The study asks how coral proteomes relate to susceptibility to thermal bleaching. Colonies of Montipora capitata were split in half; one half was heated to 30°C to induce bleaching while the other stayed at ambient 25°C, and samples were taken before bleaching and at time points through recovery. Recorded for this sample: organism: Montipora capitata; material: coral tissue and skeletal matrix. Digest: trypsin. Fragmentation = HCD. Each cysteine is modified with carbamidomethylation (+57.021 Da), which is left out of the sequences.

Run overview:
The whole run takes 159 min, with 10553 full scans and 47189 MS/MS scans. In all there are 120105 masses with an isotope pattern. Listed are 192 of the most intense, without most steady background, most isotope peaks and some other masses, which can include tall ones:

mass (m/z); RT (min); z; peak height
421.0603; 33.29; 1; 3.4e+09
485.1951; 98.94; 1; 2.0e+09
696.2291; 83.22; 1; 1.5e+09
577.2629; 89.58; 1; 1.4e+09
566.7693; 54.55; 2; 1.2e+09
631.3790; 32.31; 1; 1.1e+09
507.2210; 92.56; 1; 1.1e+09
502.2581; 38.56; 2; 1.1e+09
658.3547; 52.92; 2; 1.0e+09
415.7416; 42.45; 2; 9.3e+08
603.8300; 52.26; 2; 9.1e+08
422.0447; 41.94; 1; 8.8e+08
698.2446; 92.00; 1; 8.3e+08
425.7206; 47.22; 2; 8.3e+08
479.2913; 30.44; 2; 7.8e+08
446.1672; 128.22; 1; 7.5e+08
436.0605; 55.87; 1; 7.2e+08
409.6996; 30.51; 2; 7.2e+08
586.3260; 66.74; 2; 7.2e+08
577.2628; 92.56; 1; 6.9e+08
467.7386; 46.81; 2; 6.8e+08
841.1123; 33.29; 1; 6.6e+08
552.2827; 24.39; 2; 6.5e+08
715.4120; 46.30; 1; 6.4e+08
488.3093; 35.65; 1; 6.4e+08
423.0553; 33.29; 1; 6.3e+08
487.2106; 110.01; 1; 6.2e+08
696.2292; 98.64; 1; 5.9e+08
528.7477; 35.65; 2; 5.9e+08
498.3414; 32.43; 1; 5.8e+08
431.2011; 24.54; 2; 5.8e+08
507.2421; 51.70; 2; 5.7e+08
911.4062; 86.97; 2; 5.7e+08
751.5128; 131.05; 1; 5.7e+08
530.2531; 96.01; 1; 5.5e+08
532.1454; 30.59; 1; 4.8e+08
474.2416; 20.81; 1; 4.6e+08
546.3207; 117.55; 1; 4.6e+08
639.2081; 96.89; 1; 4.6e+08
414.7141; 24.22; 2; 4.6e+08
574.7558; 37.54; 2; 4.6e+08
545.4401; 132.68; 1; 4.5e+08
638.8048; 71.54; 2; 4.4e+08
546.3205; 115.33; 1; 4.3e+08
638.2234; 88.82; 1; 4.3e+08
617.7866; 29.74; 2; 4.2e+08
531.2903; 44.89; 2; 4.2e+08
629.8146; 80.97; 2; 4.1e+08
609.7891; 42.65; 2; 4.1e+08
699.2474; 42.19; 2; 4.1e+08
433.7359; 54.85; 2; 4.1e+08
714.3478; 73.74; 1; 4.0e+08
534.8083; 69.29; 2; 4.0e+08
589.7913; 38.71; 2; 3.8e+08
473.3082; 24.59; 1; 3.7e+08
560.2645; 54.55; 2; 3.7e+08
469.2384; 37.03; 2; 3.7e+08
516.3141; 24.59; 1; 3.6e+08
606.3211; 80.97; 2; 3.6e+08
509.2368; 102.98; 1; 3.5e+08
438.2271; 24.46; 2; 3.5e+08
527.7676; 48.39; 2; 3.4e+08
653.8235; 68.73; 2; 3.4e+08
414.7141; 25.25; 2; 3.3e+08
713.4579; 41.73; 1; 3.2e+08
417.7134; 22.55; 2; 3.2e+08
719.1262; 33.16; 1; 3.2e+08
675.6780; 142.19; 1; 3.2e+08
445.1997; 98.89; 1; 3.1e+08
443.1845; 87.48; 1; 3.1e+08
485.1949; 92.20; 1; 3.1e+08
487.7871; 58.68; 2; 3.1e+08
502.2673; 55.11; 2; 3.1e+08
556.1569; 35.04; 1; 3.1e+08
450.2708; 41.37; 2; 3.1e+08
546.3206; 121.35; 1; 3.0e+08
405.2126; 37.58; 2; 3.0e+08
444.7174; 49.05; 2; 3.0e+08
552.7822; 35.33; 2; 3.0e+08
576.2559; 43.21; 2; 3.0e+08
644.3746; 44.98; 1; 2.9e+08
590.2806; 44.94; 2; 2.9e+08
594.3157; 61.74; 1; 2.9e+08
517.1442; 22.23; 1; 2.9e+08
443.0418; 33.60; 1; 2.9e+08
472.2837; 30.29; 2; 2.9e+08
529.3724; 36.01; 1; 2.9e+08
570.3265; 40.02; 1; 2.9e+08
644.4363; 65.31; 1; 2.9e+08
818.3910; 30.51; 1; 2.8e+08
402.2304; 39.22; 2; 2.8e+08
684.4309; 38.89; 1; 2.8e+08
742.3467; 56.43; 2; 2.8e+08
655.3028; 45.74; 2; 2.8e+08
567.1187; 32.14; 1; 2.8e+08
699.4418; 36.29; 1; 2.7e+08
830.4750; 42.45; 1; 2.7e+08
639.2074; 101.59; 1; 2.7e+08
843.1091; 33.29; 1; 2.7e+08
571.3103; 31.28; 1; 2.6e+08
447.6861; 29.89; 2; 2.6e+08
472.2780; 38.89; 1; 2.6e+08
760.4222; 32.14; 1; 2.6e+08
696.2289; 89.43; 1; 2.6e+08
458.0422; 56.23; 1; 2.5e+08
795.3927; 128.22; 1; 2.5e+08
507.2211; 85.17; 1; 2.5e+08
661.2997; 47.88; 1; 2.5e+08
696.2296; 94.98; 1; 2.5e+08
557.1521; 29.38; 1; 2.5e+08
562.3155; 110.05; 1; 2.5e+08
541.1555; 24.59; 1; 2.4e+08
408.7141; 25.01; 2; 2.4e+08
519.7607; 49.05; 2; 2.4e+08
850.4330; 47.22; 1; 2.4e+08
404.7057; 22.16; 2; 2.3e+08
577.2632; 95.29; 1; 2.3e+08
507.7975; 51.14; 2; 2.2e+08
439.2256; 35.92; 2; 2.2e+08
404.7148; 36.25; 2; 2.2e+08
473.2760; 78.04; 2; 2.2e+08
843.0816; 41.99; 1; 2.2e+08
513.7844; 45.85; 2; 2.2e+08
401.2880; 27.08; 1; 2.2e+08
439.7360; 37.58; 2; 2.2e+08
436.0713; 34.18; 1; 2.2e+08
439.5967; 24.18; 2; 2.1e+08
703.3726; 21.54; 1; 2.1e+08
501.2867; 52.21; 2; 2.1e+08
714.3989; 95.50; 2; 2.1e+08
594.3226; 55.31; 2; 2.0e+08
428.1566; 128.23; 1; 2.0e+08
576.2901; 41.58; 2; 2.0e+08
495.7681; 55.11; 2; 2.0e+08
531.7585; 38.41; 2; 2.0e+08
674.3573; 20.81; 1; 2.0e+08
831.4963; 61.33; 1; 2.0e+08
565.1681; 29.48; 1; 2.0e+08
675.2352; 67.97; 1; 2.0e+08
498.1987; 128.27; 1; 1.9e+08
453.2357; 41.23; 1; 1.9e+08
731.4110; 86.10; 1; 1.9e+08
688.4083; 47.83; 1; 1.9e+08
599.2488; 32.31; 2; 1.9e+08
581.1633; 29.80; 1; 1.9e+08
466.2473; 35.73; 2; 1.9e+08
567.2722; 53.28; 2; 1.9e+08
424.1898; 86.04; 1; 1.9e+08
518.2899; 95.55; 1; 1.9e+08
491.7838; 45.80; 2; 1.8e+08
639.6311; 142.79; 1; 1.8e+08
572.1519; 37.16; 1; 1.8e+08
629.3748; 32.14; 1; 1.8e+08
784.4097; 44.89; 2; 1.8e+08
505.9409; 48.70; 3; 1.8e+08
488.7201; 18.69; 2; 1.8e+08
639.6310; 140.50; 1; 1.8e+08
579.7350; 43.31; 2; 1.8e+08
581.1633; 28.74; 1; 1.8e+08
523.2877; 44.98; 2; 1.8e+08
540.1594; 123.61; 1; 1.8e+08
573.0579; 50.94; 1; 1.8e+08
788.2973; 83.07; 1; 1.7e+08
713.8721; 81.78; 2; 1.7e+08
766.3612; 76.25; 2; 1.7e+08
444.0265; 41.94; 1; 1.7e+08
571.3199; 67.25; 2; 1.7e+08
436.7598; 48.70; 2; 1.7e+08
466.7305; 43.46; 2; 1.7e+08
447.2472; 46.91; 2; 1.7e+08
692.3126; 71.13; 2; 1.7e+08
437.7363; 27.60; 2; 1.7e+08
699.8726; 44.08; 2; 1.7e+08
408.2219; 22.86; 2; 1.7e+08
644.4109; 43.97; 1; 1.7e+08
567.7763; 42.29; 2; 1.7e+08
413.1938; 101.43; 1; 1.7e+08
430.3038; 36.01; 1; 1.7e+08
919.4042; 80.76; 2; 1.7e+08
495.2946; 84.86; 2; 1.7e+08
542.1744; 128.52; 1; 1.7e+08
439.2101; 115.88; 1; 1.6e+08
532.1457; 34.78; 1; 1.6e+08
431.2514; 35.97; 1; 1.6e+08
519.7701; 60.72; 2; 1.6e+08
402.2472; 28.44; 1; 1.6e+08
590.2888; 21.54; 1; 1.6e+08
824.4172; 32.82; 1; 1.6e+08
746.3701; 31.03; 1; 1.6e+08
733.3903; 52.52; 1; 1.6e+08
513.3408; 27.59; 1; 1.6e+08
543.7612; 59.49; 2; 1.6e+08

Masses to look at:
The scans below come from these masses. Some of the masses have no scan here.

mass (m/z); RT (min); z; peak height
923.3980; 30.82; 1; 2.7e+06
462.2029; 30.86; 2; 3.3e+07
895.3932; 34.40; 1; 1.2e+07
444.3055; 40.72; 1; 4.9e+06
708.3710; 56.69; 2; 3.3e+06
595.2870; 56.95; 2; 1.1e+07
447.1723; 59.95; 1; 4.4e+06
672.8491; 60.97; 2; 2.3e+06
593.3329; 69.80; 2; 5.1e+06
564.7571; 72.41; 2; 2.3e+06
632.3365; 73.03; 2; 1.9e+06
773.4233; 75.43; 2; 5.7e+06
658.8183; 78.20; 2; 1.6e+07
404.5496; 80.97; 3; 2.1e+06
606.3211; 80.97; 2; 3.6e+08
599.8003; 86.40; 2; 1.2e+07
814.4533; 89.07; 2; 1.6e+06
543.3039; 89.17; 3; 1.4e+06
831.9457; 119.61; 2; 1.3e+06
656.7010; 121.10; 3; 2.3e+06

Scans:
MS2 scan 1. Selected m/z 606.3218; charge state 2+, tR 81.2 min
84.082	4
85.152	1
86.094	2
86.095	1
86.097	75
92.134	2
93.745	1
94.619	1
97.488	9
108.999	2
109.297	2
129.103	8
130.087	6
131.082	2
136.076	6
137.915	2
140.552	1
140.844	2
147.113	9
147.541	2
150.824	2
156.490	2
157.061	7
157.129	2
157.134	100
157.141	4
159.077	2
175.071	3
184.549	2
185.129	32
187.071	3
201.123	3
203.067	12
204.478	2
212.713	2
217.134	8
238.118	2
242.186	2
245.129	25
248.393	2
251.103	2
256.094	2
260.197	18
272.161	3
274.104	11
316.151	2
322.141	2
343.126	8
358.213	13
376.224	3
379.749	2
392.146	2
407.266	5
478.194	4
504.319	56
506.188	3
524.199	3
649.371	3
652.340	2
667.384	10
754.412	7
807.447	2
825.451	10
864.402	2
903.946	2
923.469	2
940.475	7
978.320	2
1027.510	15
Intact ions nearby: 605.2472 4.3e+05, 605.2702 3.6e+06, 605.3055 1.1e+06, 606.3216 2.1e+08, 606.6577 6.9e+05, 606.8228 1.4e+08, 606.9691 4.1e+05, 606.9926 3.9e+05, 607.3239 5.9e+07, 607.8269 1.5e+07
Fragment annotation:
147.113 y1
260.197 y2
407.266 y3
504.319 y4
667.384 y5
754.412 y6
825.451 y7
940.475 y8
1027.510 y9
185.129 b2
272.161 b3
129.103 y1-H2O
130.087 y1-NH3
242.186 y2-H2O
807.447 y7-H2O
157.134 a2
131.082 int(AS-CO)
159.077 int(AS)
175.071 int(SD-CO)
187.071 int(DA)
201.123 int(LS)
203.067 int(SD)
217.134 int(PF-CO)
245.129 int(PF)
251.103 int(SY)
256.094 int(SDA-H2O)
274.104 int(SDA)
316.151 int(LSD)
322.141 int(ASY)
358.213 int(PFI)
84.082 immonium K-NH3
86.097 immonium L/I
136.076 immonium Y
Peptide: ALSDASYPFIK (confidence 0.99)

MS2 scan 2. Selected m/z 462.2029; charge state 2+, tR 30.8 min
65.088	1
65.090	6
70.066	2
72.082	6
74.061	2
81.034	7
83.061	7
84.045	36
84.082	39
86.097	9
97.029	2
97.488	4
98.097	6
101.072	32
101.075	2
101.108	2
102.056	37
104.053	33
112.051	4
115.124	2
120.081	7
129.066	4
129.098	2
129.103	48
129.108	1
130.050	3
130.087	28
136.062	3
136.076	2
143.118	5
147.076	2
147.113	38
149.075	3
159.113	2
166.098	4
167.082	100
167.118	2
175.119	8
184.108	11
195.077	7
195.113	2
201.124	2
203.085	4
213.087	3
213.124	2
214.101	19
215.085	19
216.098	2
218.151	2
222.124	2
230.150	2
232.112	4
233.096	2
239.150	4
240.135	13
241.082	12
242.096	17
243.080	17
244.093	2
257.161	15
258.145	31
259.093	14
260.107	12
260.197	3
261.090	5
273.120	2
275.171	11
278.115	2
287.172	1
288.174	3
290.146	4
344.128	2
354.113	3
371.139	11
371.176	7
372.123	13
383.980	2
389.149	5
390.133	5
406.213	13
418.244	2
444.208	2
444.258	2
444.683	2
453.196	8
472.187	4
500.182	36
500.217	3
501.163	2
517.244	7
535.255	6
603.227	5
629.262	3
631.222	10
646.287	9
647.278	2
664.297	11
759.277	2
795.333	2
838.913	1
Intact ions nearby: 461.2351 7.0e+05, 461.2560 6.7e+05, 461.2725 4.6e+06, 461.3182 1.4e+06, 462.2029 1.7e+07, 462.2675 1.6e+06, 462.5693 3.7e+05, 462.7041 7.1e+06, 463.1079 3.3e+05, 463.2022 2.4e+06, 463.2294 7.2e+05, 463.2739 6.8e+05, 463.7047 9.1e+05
Fragment annotation:
147.113 y1
275.171 y2
406.213 y3
535.255 y4
664.297 y5
795.333 y6
260.107 b2
389.149 b3
129.103 y1-H2O
130.087 y1-NH3
257.161 y2-H2O
258.145 y2-NH3
517.244 y4-H2O
646.287 y5-H2O
242.096 b2-H2O
243.080 b2-NH3
371.139 b3-H2O
372.123 b3-NH3
500.182 b4-H2O
501.163 b4-NH3
631.222 b5-H2O
759.277 b6-H2O
101.072 a1
232.112 a2
453.196 precursor-H2O²⁺
390.133 int(MEE)
84.045 immonium E-H2O
84.082 immonium K-NH3
101.108 immonium K
102.056 immonium E
104.053 immonium M
Peptide: QMEEMQK (confidence 0.99)

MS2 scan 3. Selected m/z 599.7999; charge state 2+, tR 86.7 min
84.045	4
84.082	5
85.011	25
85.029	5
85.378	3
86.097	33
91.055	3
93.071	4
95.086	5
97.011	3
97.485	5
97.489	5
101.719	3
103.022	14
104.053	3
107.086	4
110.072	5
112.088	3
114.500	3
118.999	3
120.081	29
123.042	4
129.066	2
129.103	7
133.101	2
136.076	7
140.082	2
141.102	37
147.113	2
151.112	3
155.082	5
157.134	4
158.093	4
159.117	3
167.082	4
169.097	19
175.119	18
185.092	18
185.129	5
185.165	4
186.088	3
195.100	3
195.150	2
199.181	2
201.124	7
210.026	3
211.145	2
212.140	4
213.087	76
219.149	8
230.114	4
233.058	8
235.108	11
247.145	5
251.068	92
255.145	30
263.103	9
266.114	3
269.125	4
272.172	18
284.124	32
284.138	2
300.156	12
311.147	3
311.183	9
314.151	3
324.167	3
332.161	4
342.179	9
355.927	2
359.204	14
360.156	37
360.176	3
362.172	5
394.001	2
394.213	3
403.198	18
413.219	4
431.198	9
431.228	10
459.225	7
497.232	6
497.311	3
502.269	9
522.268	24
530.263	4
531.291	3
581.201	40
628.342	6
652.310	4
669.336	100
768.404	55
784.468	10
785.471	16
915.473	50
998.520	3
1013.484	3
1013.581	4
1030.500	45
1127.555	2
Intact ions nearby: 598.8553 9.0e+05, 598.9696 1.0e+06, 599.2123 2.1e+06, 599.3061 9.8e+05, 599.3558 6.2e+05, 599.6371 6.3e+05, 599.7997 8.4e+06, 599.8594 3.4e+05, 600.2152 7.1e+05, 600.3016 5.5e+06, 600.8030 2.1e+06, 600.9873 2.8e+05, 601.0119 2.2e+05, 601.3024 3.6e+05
Fragment annotation:
175.119 y1
272.172 y2
359.204 y3
522.268 y4
669.336 y5
768.404 y6
915.473 y7
1030.500 y8
1127.555 y9
169.097 b2
284.124 b3
431.198 b4
530.263 b5
158.093 y1-NH3
255.145 y2-NH3
342.179 y3-NH3
652.310 y5-NH3
266.114 b3-H2O
141.102 a2
403.198 a4
502.269 a5
167.082 int(SP-H2O)
185.092 int(SP)
213.087 int(PD)
219.149 int(FV-CO)
235.108 int(DF-CO)
247.145 int(FV)
263.103 int(DF)
360.156 int(PDF)
362.172 int(DFV)
394.213 int(FVF)
459.225 int(PDFV)
112.088 immonium R-NH3
120.081 immonium F
136.076 immonium Y
Peptide: APDFVFYSPR (confidence 0.99)

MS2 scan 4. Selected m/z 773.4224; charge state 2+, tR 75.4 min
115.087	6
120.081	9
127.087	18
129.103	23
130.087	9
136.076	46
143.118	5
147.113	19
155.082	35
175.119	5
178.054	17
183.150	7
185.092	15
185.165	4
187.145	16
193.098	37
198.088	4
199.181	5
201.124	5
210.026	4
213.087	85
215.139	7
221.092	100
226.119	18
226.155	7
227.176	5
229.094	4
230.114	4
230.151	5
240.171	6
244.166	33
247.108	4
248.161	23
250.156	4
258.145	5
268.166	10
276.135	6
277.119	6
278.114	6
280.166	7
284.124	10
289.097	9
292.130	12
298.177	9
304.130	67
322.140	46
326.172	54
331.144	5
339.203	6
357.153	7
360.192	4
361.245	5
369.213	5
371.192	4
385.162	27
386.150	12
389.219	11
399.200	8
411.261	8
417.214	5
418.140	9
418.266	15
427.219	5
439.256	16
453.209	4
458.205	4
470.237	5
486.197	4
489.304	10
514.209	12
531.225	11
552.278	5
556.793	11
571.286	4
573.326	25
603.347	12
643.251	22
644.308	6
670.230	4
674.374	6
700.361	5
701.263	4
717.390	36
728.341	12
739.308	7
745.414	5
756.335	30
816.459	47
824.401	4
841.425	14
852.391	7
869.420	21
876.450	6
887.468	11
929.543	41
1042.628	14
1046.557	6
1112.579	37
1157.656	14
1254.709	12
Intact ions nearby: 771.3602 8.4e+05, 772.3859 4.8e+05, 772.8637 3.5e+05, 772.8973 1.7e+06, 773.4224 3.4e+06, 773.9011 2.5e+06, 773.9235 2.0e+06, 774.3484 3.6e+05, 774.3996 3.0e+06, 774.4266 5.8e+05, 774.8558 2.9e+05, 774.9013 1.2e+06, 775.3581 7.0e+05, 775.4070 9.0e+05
Fragment annotation:
147.113 y1
248.161 y2
361.245 y3
418.266 y4
489.304 y5
603.347 y6
717.390 y7
816.459 y8
929.543 y9
1042.628 y10
1157.656 y11
1254.709 y12
221.092 b2
292.130 b3
129.103 y1-H2O
130.087 y1-NH3
230.151 y2-H2O
700.361 y7-NH3
486.197 b5-H2O
193.098 a2
226.119 int(GAP)
284.124 int(APD)
326.172 int(PDI)
357.153 int(NNAG)
399.200 int(VNNA)
439.256 int(PDIL)
136.076 immonium Y
Peptide: YGAPDILVNNAGITK (confidence 0.99)

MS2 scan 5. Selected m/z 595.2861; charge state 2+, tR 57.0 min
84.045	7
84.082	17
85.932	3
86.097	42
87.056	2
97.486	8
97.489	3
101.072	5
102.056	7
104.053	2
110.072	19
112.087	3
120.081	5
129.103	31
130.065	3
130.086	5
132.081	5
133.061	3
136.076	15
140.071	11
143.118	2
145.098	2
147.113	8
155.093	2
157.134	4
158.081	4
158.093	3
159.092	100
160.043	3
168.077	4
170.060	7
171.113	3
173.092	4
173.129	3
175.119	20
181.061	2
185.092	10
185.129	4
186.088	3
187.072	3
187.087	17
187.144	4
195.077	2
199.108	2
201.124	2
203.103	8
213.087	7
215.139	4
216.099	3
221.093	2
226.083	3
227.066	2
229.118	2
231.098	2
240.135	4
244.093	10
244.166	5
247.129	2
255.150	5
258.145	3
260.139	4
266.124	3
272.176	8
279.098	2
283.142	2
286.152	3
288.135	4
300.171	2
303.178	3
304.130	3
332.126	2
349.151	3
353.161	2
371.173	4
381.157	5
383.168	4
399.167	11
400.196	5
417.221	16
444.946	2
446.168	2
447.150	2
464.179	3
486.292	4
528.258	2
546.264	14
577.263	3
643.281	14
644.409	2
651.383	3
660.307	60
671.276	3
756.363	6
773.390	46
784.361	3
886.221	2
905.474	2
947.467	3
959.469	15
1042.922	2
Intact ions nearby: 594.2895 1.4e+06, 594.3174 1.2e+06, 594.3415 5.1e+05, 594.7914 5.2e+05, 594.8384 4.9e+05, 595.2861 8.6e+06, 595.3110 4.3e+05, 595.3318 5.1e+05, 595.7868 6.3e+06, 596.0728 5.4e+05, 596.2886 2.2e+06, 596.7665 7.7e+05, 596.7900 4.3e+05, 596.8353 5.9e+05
Fragment annotation:
175.119 y1
303.178 y2
417.221 y3
546.264 y4
660.307 y5
773.390 y6
959.469 y7
231.098 b2
158.093 y1-NH3
286.152 y2-NH3
400.196 y3-NH3
528.258 y4-H2O
643.281 y5-NH3
756.363 y6-NH3
213.087 b2-H2O
399.167 b3-H2O
102.056 a1
203.103 a2
216.099 int(NE-CO)
226.083 int(NE-H2O)
244.093 int(NE)
260.139 int(TW-CO)
272.176 int(WL-CO)
288.135 int(TW)
300.171 int(WL)
84.045 immonium E-H2O
86.097 immonium L/I
87.056 immonium N
101.072 immonium Q
112.087 immonium R-NH3
159.092 immonium W
Peptide: ETWLNENQR (confidence 0.99)

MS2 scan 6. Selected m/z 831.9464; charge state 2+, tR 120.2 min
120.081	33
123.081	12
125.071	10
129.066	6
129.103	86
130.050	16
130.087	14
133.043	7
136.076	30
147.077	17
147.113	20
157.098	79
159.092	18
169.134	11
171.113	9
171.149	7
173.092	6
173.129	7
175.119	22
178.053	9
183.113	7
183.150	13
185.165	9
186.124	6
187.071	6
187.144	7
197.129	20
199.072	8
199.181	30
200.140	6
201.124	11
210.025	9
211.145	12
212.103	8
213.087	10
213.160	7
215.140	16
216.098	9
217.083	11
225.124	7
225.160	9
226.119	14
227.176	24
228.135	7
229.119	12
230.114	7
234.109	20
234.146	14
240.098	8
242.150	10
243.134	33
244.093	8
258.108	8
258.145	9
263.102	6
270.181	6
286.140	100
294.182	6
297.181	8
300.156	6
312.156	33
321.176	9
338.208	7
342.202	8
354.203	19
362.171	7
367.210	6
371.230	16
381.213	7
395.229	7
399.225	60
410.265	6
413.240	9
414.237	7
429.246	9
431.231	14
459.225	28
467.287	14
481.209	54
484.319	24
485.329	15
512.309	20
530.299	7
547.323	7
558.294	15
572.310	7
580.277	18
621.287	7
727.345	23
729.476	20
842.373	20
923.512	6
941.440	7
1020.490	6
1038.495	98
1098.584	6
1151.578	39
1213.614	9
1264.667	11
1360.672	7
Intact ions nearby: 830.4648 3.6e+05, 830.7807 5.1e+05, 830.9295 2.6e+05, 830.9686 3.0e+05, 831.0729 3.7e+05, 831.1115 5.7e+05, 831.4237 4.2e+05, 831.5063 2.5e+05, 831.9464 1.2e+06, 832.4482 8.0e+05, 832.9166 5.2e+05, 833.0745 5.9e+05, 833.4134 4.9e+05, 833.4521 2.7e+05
Fragment annotation:
147.113 y1
234.146 y2
321.176 y3
481.209 y4
580.277 y5
727.345 y6
842.373 y7
941.440 y8
1038.495 y9
1151.578 y10
1264.667 y11
157.098 b2
286.140 b3
399.225 b4
512.309 b5
130.087 y1-NH3
1020.490 y9-H2O
381.213 b4-H2O
129.103 a2
258.145 a3
371.230 a4
169.134 int(PV-CO)
183.150 int(LP-CO)
197.129 int(PV)
199.181 int(LI-CO)
201.124 int(VE-CO)
211.145 int(LP)
215.140 int(EL-CO)
225.124 int(EL-H2O)
227.176 int(LI)
229.119 int(VE)
243.134 int(EL)
263.102 int(DF)
312.156 int(PVD)
342.202 int(VEL)
362.171 int(VDF)
459.225 int(PVDF)
558.294 int(PVDFV)
120.081 immonium F
133.043 immonium C(cam)
Peptide: GVELILPVDFVCSSK (confidence 0.99)

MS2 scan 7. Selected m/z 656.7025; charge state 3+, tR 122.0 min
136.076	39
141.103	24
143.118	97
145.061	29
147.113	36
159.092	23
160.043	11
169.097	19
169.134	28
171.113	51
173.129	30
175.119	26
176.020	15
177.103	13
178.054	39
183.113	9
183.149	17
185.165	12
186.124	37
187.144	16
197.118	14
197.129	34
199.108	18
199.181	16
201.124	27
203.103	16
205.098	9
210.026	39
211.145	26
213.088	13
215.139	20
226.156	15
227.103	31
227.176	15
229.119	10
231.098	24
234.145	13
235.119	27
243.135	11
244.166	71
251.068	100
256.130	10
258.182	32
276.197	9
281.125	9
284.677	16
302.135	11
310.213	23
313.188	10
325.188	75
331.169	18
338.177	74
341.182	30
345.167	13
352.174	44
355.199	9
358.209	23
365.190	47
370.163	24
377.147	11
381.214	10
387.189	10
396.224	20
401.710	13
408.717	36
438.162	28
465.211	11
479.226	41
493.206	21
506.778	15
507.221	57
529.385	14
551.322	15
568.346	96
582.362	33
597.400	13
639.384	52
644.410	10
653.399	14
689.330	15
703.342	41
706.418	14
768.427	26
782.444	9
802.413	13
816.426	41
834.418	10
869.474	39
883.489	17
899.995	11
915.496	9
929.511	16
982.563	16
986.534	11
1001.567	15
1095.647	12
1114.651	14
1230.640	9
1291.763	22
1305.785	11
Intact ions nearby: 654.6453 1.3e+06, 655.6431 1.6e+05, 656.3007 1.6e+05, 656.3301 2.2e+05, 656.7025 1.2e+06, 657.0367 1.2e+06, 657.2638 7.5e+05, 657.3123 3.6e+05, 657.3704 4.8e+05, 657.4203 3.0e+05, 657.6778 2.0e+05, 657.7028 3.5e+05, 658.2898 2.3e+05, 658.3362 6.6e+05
Fragment annotation:
147.113 y1
244.166 y2
358.209 y3
568.346 y5
284.677 y5²⁺
639.384 y6
768.427 y7
869.474 y8
982.563 y9
1095.647 y10
1305.785 y12
653.399 y12²⁺
171.113 b2
986.534 b9
226.156 y2-H2O
341.182 y3-NH3
551.322 y5-NH3
143.118 a2
302.135 int(TEA)
325.188 int(PLN)
396.224 int(APLN)
493.206 int(PEEH)
703.342 int(PEEHPI)
Peptide: VAPEEHPILLTEAPLNPK (confidence 0.95)

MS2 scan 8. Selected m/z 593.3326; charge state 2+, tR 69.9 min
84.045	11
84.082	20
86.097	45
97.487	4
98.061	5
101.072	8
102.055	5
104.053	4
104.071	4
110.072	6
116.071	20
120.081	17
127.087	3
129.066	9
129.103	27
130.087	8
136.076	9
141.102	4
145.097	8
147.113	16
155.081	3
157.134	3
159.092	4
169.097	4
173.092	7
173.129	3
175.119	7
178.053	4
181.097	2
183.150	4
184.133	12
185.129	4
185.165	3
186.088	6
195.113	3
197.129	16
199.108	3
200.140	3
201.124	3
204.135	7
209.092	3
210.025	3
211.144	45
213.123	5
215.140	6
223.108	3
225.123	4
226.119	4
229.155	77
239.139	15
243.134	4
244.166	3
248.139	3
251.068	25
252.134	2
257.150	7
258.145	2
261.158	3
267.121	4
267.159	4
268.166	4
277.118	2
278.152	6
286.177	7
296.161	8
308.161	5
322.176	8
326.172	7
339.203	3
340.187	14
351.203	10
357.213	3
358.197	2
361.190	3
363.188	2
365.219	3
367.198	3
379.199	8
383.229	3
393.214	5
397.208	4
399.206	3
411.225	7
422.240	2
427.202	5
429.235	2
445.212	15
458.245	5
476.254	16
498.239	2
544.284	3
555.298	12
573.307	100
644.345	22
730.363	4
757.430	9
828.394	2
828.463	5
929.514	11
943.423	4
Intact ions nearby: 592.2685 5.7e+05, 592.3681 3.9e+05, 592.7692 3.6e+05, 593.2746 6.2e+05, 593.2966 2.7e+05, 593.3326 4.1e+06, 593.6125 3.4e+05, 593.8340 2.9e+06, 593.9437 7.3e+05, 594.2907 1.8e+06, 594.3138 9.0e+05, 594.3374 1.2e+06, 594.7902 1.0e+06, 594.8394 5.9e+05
Fragment annotation:
147.113 y1
278.152 y2
379.199 y3
476.254 y4
573.307 y5
644.345 y6
757.430 y7
828.463 y8
929.514 y9
257.150 b2
358.197 b3
429.235 b4
129.103 y1-H2O
130.087 y1-NH3
361.190 y3-H2O
458.245 y4-H2O
555.298 y5-H2O
239.139 b2-H2O
340.187 b3-H2O
411.225 b4-H2O
116.071 a1
229.155 a2
141.102 int(AP-CO)
145.097 int(TA-CO)
155.081 int(TA-H2O)
157.134 int(AL-CO)
169.097 int(AP)
173.092 int(TA)
181.097 int(PT-H2O)
185.129 int(AL)
195.113 int(PP)
197.129 int(IT-H2O)
199.108 int(PT)
215.140 int(IT)
268.166 int(ITA-H2O)
286.177 int(ITA)
296.161 int(PPT)
357.213 int(TALA)
367.198 int(APPT)
427.202 int(PPTM)
84.082 immonium K-NH3
86.097 immonium L/I
104.053 immonium M
Peptide: E(+14.02)ITALAPPTMK (confidence 0.90)

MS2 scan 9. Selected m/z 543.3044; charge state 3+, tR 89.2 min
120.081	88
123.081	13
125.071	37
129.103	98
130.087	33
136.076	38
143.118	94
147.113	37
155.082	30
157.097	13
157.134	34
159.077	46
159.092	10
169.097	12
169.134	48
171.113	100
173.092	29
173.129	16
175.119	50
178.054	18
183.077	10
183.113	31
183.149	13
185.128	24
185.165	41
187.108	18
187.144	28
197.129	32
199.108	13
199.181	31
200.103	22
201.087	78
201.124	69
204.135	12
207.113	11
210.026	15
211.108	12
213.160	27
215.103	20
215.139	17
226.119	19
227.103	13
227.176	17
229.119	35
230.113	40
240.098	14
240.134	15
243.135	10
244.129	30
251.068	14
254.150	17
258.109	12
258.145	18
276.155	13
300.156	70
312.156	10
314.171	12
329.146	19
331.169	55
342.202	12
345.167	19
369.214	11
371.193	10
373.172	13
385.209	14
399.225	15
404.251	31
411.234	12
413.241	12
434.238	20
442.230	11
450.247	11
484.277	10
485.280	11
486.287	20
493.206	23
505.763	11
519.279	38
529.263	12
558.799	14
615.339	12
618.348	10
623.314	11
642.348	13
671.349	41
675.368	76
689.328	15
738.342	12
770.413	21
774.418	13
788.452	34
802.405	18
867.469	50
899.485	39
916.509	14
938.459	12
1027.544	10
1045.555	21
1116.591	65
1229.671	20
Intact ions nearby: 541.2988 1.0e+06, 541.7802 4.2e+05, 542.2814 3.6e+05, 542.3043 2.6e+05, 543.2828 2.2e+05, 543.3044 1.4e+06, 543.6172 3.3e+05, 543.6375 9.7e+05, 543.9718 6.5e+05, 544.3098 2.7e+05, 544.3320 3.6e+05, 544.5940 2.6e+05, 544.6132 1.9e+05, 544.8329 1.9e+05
Fragment annotation:
147.113 y1
519.279 y4
618.348 y5
675.368 y6
788.452 y7
916.509 y8
1045.555 y9
1116.591 y10
558.799 y10²⁺
1229.671 y11
615.339 y11²⁺
171.113 b2
300.156 b3
399.225 b4
129.103 y1-H2O
130.087 y1-NH3
244.129 y2-H2O
187.108 y3-NH3²⁺
899.485 y8-NH3
450.247 y8-NH3²⁺
1027.544 y9-H2O
143.118 a2
314.171 int(IAE)
329.146 int(AEQ)
342.202 int(EVI)
371.193 int(EQL)
373.172 int(EKD)
413.241 int(AEVI)
442.230 int(IAEQ)
Peptide: VAEVIAEQLGVEKDK (confidence 0.99)

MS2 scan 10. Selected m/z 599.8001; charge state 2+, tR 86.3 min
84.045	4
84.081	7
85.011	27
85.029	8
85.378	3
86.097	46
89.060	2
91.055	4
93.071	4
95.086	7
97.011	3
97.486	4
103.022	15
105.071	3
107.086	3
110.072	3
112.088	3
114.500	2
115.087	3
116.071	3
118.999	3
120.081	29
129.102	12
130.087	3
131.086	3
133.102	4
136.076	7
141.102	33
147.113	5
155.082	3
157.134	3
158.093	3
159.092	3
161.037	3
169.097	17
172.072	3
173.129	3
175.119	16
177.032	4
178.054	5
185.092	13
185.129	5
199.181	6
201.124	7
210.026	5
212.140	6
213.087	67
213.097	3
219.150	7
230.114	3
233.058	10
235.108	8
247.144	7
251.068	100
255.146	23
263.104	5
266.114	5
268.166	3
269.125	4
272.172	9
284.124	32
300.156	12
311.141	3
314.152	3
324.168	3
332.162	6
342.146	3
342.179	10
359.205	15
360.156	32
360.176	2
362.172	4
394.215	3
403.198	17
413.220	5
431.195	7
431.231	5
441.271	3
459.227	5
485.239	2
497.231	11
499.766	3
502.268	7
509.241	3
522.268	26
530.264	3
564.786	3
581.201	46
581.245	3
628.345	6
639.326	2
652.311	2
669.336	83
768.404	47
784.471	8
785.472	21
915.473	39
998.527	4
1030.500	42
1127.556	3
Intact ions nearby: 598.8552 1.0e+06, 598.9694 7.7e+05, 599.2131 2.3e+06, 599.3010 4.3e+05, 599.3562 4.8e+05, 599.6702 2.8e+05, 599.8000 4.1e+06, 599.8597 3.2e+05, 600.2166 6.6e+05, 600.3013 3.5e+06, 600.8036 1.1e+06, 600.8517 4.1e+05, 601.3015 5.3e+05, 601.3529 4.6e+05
Same precursor as scan 3 and at about the same time. Recurring here: scan 3's y2, y3, y4, y5, y6, y7, y8 and y9.
Fragment annotation:
175.119 y1
272.172 y2
359.205 y3
522.268 y4
669.336 y5
768.404 y6
915.473 y7
1030.500 y8
1127.556 y9
169.097 b2
284.124 b3
431.195 b4
530.264 b5
158.093 y1-NH3
255.146 y2-NH3
342.179 y3-NH3
652.311 y5-NH3
266.114 b3-H2O
141.102 a2
403.198 a4
502.268 a5
360.156 int(PDF)
362.172 int(DFV)
394.215 int(FVF)
459.227 int(PDFV)
509.241 int(DFVF)
112.088 immonium R-NH3
120.081 immonium F
136.076 immonium Y
Peptide: APDFVFYSPR (confidence 0.99)

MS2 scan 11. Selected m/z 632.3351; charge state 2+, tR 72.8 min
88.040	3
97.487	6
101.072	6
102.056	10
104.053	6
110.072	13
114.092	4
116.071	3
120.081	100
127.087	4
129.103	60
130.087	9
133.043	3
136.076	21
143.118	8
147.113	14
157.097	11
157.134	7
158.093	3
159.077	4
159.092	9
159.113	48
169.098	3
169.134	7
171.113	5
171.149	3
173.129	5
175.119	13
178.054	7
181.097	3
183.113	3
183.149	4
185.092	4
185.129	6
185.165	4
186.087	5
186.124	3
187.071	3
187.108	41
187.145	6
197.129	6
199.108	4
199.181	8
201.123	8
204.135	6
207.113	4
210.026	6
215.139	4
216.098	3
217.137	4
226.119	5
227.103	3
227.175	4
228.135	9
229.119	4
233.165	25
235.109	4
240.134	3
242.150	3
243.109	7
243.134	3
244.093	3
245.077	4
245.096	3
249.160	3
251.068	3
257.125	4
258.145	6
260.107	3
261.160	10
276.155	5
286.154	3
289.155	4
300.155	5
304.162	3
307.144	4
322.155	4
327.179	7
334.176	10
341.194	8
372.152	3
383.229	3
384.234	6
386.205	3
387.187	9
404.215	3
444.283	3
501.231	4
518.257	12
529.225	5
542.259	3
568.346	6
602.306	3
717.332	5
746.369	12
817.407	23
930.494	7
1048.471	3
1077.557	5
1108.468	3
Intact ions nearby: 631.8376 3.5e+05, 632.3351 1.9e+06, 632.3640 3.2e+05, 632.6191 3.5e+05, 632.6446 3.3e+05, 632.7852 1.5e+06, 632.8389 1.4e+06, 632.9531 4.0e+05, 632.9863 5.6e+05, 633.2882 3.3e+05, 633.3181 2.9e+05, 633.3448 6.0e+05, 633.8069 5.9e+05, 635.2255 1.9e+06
Fragment annotation:
147.113 y1
276.155 y2
404.215 y3
518.257 y4
746.369 y6
817.407 y7
930.494 y8
1077.557 y9
187.108 b2
334.176 b3
129.103 y1-H2O
130.087 y1-NH3
258.145 y2-H2O
386.205 y3-H2O
387.187 y3-NH3
501.231 y4-NH3
169.098 b2-H2O
159.113 a2
300.155 int(LAD)
372.152 int(NQE)
88.040 immonium D
101.072 immonium Q
102.056 immonium E
120.081 immonium F
Peptide: SVFLADINQEK (confidence 0.99)

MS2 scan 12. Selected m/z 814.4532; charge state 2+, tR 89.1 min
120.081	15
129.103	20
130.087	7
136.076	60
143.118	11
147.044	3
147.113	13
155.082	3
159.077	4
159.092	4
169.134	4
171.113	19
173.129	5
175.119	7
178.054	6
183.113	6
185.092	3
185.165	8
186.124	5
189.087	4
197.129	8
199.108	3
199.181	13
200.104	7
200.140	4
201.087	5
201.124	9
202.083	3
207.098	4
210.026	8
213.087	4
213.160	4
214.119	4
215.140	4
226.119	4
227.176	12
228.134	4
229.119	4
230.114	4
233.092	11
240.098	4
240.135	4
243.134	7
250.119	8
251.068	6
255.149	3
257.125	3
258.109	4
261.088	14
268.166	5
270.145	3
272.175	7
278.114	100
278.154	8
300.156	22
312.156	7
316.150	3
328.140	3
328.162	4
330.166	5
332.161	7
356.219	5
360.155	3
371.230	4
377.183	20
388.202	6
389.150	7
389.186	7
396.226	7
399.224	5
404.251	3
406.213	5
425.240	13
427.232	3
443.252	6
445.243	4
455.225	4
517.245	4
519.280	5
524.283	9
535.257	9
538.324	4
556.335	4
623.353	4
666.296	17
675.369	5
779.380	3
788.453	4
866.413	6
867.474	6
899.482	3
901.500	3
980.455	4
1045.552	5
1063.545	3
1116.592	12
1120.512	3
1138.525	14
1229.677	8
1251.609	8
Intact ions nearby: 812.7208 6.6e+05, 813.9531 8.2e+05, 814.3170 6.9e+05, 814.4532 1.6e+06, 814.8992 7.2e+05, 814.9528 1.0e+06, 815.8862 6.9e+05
The same neutral mass as scan 9, at another charge and at about the same time. The peaks in common include that scan's b4, y1, y4, y6, y7, y9, y10 and y11.
Fragment annotation:
147.113 y1
519.280 y4
675.369 y6
788.453 y7
1045.552 y9
1116.592 y10
1229.677 y11
171.113 b2
300.156 b3
399.224 b4
129.103 y1-H2O
130.087 y1-NH3
899.482 y8-NH3
143.118 a2
371.230 a4
Peptide: VAEVIAEQLGVEKDK (confidence 0.90)

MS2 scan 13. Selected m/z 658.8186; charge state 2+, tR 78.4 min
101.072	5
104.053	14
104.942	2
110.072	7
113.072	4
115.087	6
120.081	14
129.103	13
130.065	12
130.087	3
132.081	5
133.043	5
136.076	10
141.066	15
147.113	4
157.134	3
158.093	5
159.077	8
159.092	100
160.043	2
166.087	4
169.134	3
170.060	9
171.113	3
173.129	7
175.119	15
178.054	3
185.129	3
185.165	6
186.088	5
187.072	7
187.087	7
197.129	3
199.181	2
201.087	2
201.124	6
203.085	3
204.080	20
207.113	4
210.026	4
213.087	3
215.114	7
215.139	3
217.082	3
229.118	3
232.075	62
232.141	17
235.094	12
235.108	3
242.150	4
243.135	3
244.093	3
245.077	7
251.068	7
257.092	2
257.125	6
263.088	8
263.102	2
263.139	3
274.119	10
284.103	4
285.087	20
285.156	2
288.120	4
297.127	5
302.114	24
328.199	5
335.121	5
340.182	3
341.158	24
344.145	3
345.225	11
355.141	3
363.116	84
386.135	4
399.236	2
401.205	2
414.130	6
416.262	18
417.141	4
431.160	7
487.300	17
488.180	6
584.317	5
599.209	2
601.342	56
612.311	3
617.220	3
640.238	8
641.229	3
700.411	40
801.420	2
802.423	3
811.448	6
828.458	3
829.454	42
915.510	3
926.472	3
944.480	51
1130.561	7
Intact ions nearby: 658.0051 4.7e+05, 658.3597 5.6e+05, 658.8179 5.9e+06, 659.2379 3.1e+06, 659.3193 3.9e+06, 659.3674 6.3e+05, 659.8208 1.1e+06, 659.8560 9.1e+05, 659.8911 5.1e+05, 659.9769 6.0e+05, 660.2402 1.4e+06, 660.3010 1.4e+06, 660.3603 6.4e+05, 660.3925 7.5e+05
Fragment annotation:
175.119 y1
232.141 y2
345.225 y3
416.262 y4
487.300 y5
601.342 y6
700.411 y7
829.454 y8
944.480 y9
1130.561 y10
187.072 b2
488.180 b4
617.220 b5
158.093 y1-NH3
215.114 y2-NH3
328.199 y3-NH3
399.236 y4-NH3
584.317 y6-NH3
811.448 y8-H2O
926.472 y9-H2O
355.141 b3-H2O
599.209 b5-H2O
159.077 a2
157.134 int(AL-CO)
171.113 int(LG)
185.129 int(AL)
186.088 int(NA)
201.124 int(EV-CO)
217.082 int(DE-CO)
229.118 int(EV)
242.150 int(ALG)
245.077 int(DE)
257.125 int(NAA)
274.119 int(DW-CO)
285.156 int(VNA)
302.114 int(DW)
344.145 int(DEV)
417.141 int(DWD)
431.160 int(WDE)
159.092 immonium W
Peptide: ADWDEVNAALGR (confidence 0.99)

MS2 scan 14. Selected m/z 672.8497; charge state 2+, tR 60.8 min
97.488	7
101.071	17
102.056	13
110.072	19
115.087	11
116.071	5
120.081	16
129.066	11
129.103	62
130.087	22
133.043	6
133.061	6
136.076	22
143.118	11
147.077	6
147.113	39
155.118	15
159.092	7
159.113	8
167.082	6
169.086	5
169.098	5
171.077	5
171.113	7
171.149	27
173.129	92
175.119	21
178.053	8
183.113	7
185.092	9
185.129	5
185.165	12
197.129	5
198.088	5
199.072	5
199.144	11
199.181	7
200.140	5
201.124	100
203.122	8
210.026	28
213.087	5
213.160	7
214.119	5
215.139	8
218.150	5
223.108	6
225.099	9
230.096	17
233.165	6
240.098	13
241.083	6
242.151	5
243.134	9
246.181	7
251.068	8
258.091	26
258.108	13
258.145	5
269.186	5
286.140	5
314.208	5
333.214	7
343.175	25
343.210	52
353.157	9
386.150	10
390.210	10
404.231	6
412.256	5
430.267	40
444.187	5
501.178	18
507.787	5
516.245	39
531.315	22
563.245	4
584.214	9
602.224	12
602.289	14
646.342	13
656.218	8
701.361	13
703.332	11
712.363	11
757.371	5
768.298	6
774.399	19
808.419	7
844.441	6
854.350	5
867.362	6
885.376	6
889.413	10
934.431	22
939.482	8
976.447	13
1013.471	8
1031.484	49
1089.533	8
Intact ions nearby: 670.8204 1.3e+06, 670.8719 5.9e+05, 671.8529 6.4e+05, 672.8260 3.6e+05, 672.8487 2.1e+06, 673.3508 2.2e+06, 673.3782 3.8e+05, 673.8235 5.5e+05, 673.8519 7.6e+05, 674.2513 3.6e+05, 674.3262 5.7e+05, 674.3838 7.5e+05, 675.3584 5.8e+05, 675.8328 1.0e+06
Fragment annotation:
147.113 y1
246.181 y2
333.214 y3
430.267 y4
531.315 y5
646.342 y6
774.399 y7
934.431 y8
1031.484 y9
516.245 y9²⁺
201.124 b2
314.208 b3
129.103 y1-H2O
130.087 y1-NH3
412.256 y4-H2O
757.371 y7-NH3
1013.471 y9-H2O
183.113 b2-H2O
173.129 a2
286.140 int(TPS)
386.150 int(PCQ)
501.178 int(PCQD)
602.224 int(PCQDT)
101.071 immonium Q
133.043 immonium C(cam)
Peptide: SLIPCQDTPSVK (confidence 0.98)

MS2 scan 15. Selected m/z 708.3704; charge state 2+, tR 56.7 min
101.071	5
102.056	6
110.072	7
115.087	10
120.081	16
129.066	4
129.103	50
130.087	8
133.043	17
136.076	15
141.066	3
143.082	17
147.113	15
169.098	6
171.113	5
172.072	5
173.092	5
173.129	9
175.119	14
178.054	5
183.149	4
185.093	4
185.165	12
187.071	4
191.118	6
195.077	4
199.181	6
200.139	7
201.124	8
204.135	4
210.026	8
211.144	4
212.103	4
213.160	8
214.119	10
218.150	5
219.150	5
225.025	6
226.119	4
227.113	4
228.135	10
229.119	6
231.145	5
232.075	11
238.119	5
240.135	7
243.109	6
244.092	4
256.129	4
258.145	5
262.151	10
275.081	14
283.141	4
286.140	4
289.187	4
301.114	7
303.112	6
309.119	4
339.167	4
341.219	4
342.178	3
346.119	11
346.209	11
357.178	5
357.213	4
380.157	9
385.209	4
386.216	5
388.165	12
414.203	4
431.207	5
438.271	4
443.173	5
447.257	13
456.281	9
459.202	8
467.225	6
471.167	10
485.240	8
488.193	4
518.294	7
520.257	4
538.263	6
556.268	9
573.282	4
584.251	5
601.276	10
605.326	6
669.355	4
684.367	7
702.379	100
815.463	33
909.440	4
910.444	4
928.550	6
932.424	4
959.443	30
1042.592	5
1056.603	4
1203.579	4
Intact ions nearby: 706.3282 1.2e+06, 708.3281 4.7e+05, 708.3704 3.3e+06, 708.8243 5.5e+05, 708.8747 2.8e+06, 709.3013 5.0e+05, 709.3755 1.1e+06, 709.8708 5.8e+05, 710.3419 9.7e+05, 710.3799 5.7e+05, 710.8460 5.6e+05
Fragment annotation:
147.113 y1
218.150 y2
289.187 y3
346.209 y4
447.257 y5
518.294 y6
605.326 y7
702.379 y8
815.463 y9
928.550 y10
1042.592 y11
143.082 b2
214.119 b3
488.193 b5
601.276 b6
129.103 y1-H2O
130.087 y1-NH3
200.139 y2-H2O
201.124 y2-NH3
684.367 y8-H2O
471.167 b5-NH3
584.251 b6-NH3
115.087 a2
573.282 a6
238.119 int(PSA-H2O)
256.129 int(PSA)
303.112 int(AAC)
341.219 int(NII)
346.119 int(ACN)
357.178 int(PSAT)
388.165 int(CNI)
438.271 int(NIIP)
459.202 int(ACNI)
133.043 immonium C(cam)
Peptide: AAACNIIPSATGAAK (confidence 0.99)

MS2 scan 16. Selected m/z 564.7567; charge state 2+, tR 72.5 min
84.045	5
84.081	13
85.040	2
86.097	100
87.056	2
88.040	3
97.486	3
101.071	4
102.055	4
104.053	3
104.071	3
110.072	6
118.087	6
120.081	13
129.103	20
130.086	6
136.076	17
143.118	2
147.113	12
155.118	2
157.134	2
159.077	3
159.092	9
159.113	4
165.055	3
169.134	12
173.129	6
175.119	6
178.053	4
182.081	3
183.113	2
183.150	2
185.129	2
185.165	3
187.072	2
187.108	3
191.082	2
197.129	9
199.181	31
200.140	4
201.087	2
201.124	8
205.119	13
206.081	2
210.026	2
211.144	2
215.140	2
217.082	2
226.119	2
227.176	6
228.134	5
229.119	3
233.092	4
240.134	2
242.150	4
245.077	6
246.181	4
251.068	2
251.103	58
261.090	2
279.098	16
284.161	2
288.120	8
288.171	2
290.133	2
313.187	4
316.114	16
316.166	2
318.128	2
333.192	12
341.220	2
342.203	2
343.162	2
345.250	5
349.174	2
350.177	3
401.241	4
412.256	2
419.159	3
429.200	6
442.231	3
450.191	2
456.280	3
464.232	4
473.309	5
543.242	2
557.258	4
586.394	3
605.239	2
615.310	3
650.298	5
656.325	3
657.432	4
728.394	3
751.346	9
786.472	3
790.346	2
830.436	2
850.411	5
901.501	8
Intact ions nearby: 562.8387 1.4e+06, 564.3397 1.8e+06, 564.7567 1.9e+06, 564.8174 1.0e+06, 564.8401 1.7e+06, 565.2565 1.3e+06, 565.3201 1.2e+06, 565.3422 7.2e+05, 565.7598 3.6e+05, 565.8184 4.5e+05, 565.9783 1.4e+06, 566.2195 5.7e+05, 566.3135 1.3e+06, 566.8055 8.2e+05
Fragment annotation:
147.113 y1
333.192 y2
464.232 y3
650.298 y5
751.346 y6
850.411 y7
279.098 b2
129.103 y1-H2O
130.086 y1-NH3
316.166 y2-NH3
261.090 b2-H2O
88.040 a1
251.103 a2
288.120 int(TGE)
419.159 int(TGEM)
84.045 immonium E-H2O
84.081 immonium K-NH3
102.055 immonium E
104.053 immonium M
136.076 immonium Y
159.092 immonium W
Peptide: DYVTGEMWK (confidence 0.85) or something else (confidence 0.15)

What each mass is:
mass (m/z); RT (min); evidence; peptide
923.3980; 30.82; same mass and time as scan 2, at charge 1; QMEEMQK
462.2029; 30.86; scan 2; QMEEMQK
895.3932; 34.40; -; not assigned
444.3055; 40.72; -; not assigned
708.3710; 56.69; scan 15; AAACNIIPSATGAAK
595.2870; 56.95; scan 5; ETWLNENQR
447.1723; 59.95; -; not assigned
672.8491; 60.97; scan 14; SLIPCQDTPSVK
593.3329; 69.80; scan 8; E(+14.02)ITALAPPTMK
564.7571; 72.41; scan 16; DYVTGEMWK
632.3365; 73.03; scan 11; SVFLADINQEK
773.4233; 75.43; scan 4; YGAPDILVNNAGITK
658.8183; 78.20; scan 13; ADWDEVNAALGR
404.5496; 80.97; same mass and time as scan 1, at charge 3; ALSDASYPFIK
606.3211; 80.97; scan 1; ALSDASYPFIK
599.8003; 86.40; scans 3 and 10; APDFVFYSPR
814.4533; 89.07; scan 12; VAEVIAEQLGVEKDK
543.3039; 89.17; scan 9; VAEVIAEQLGVEKDK
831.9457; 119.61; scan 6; GVELILPVDFVCSSK
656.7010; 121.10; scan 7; VAPEEHPILLTEAPLNPK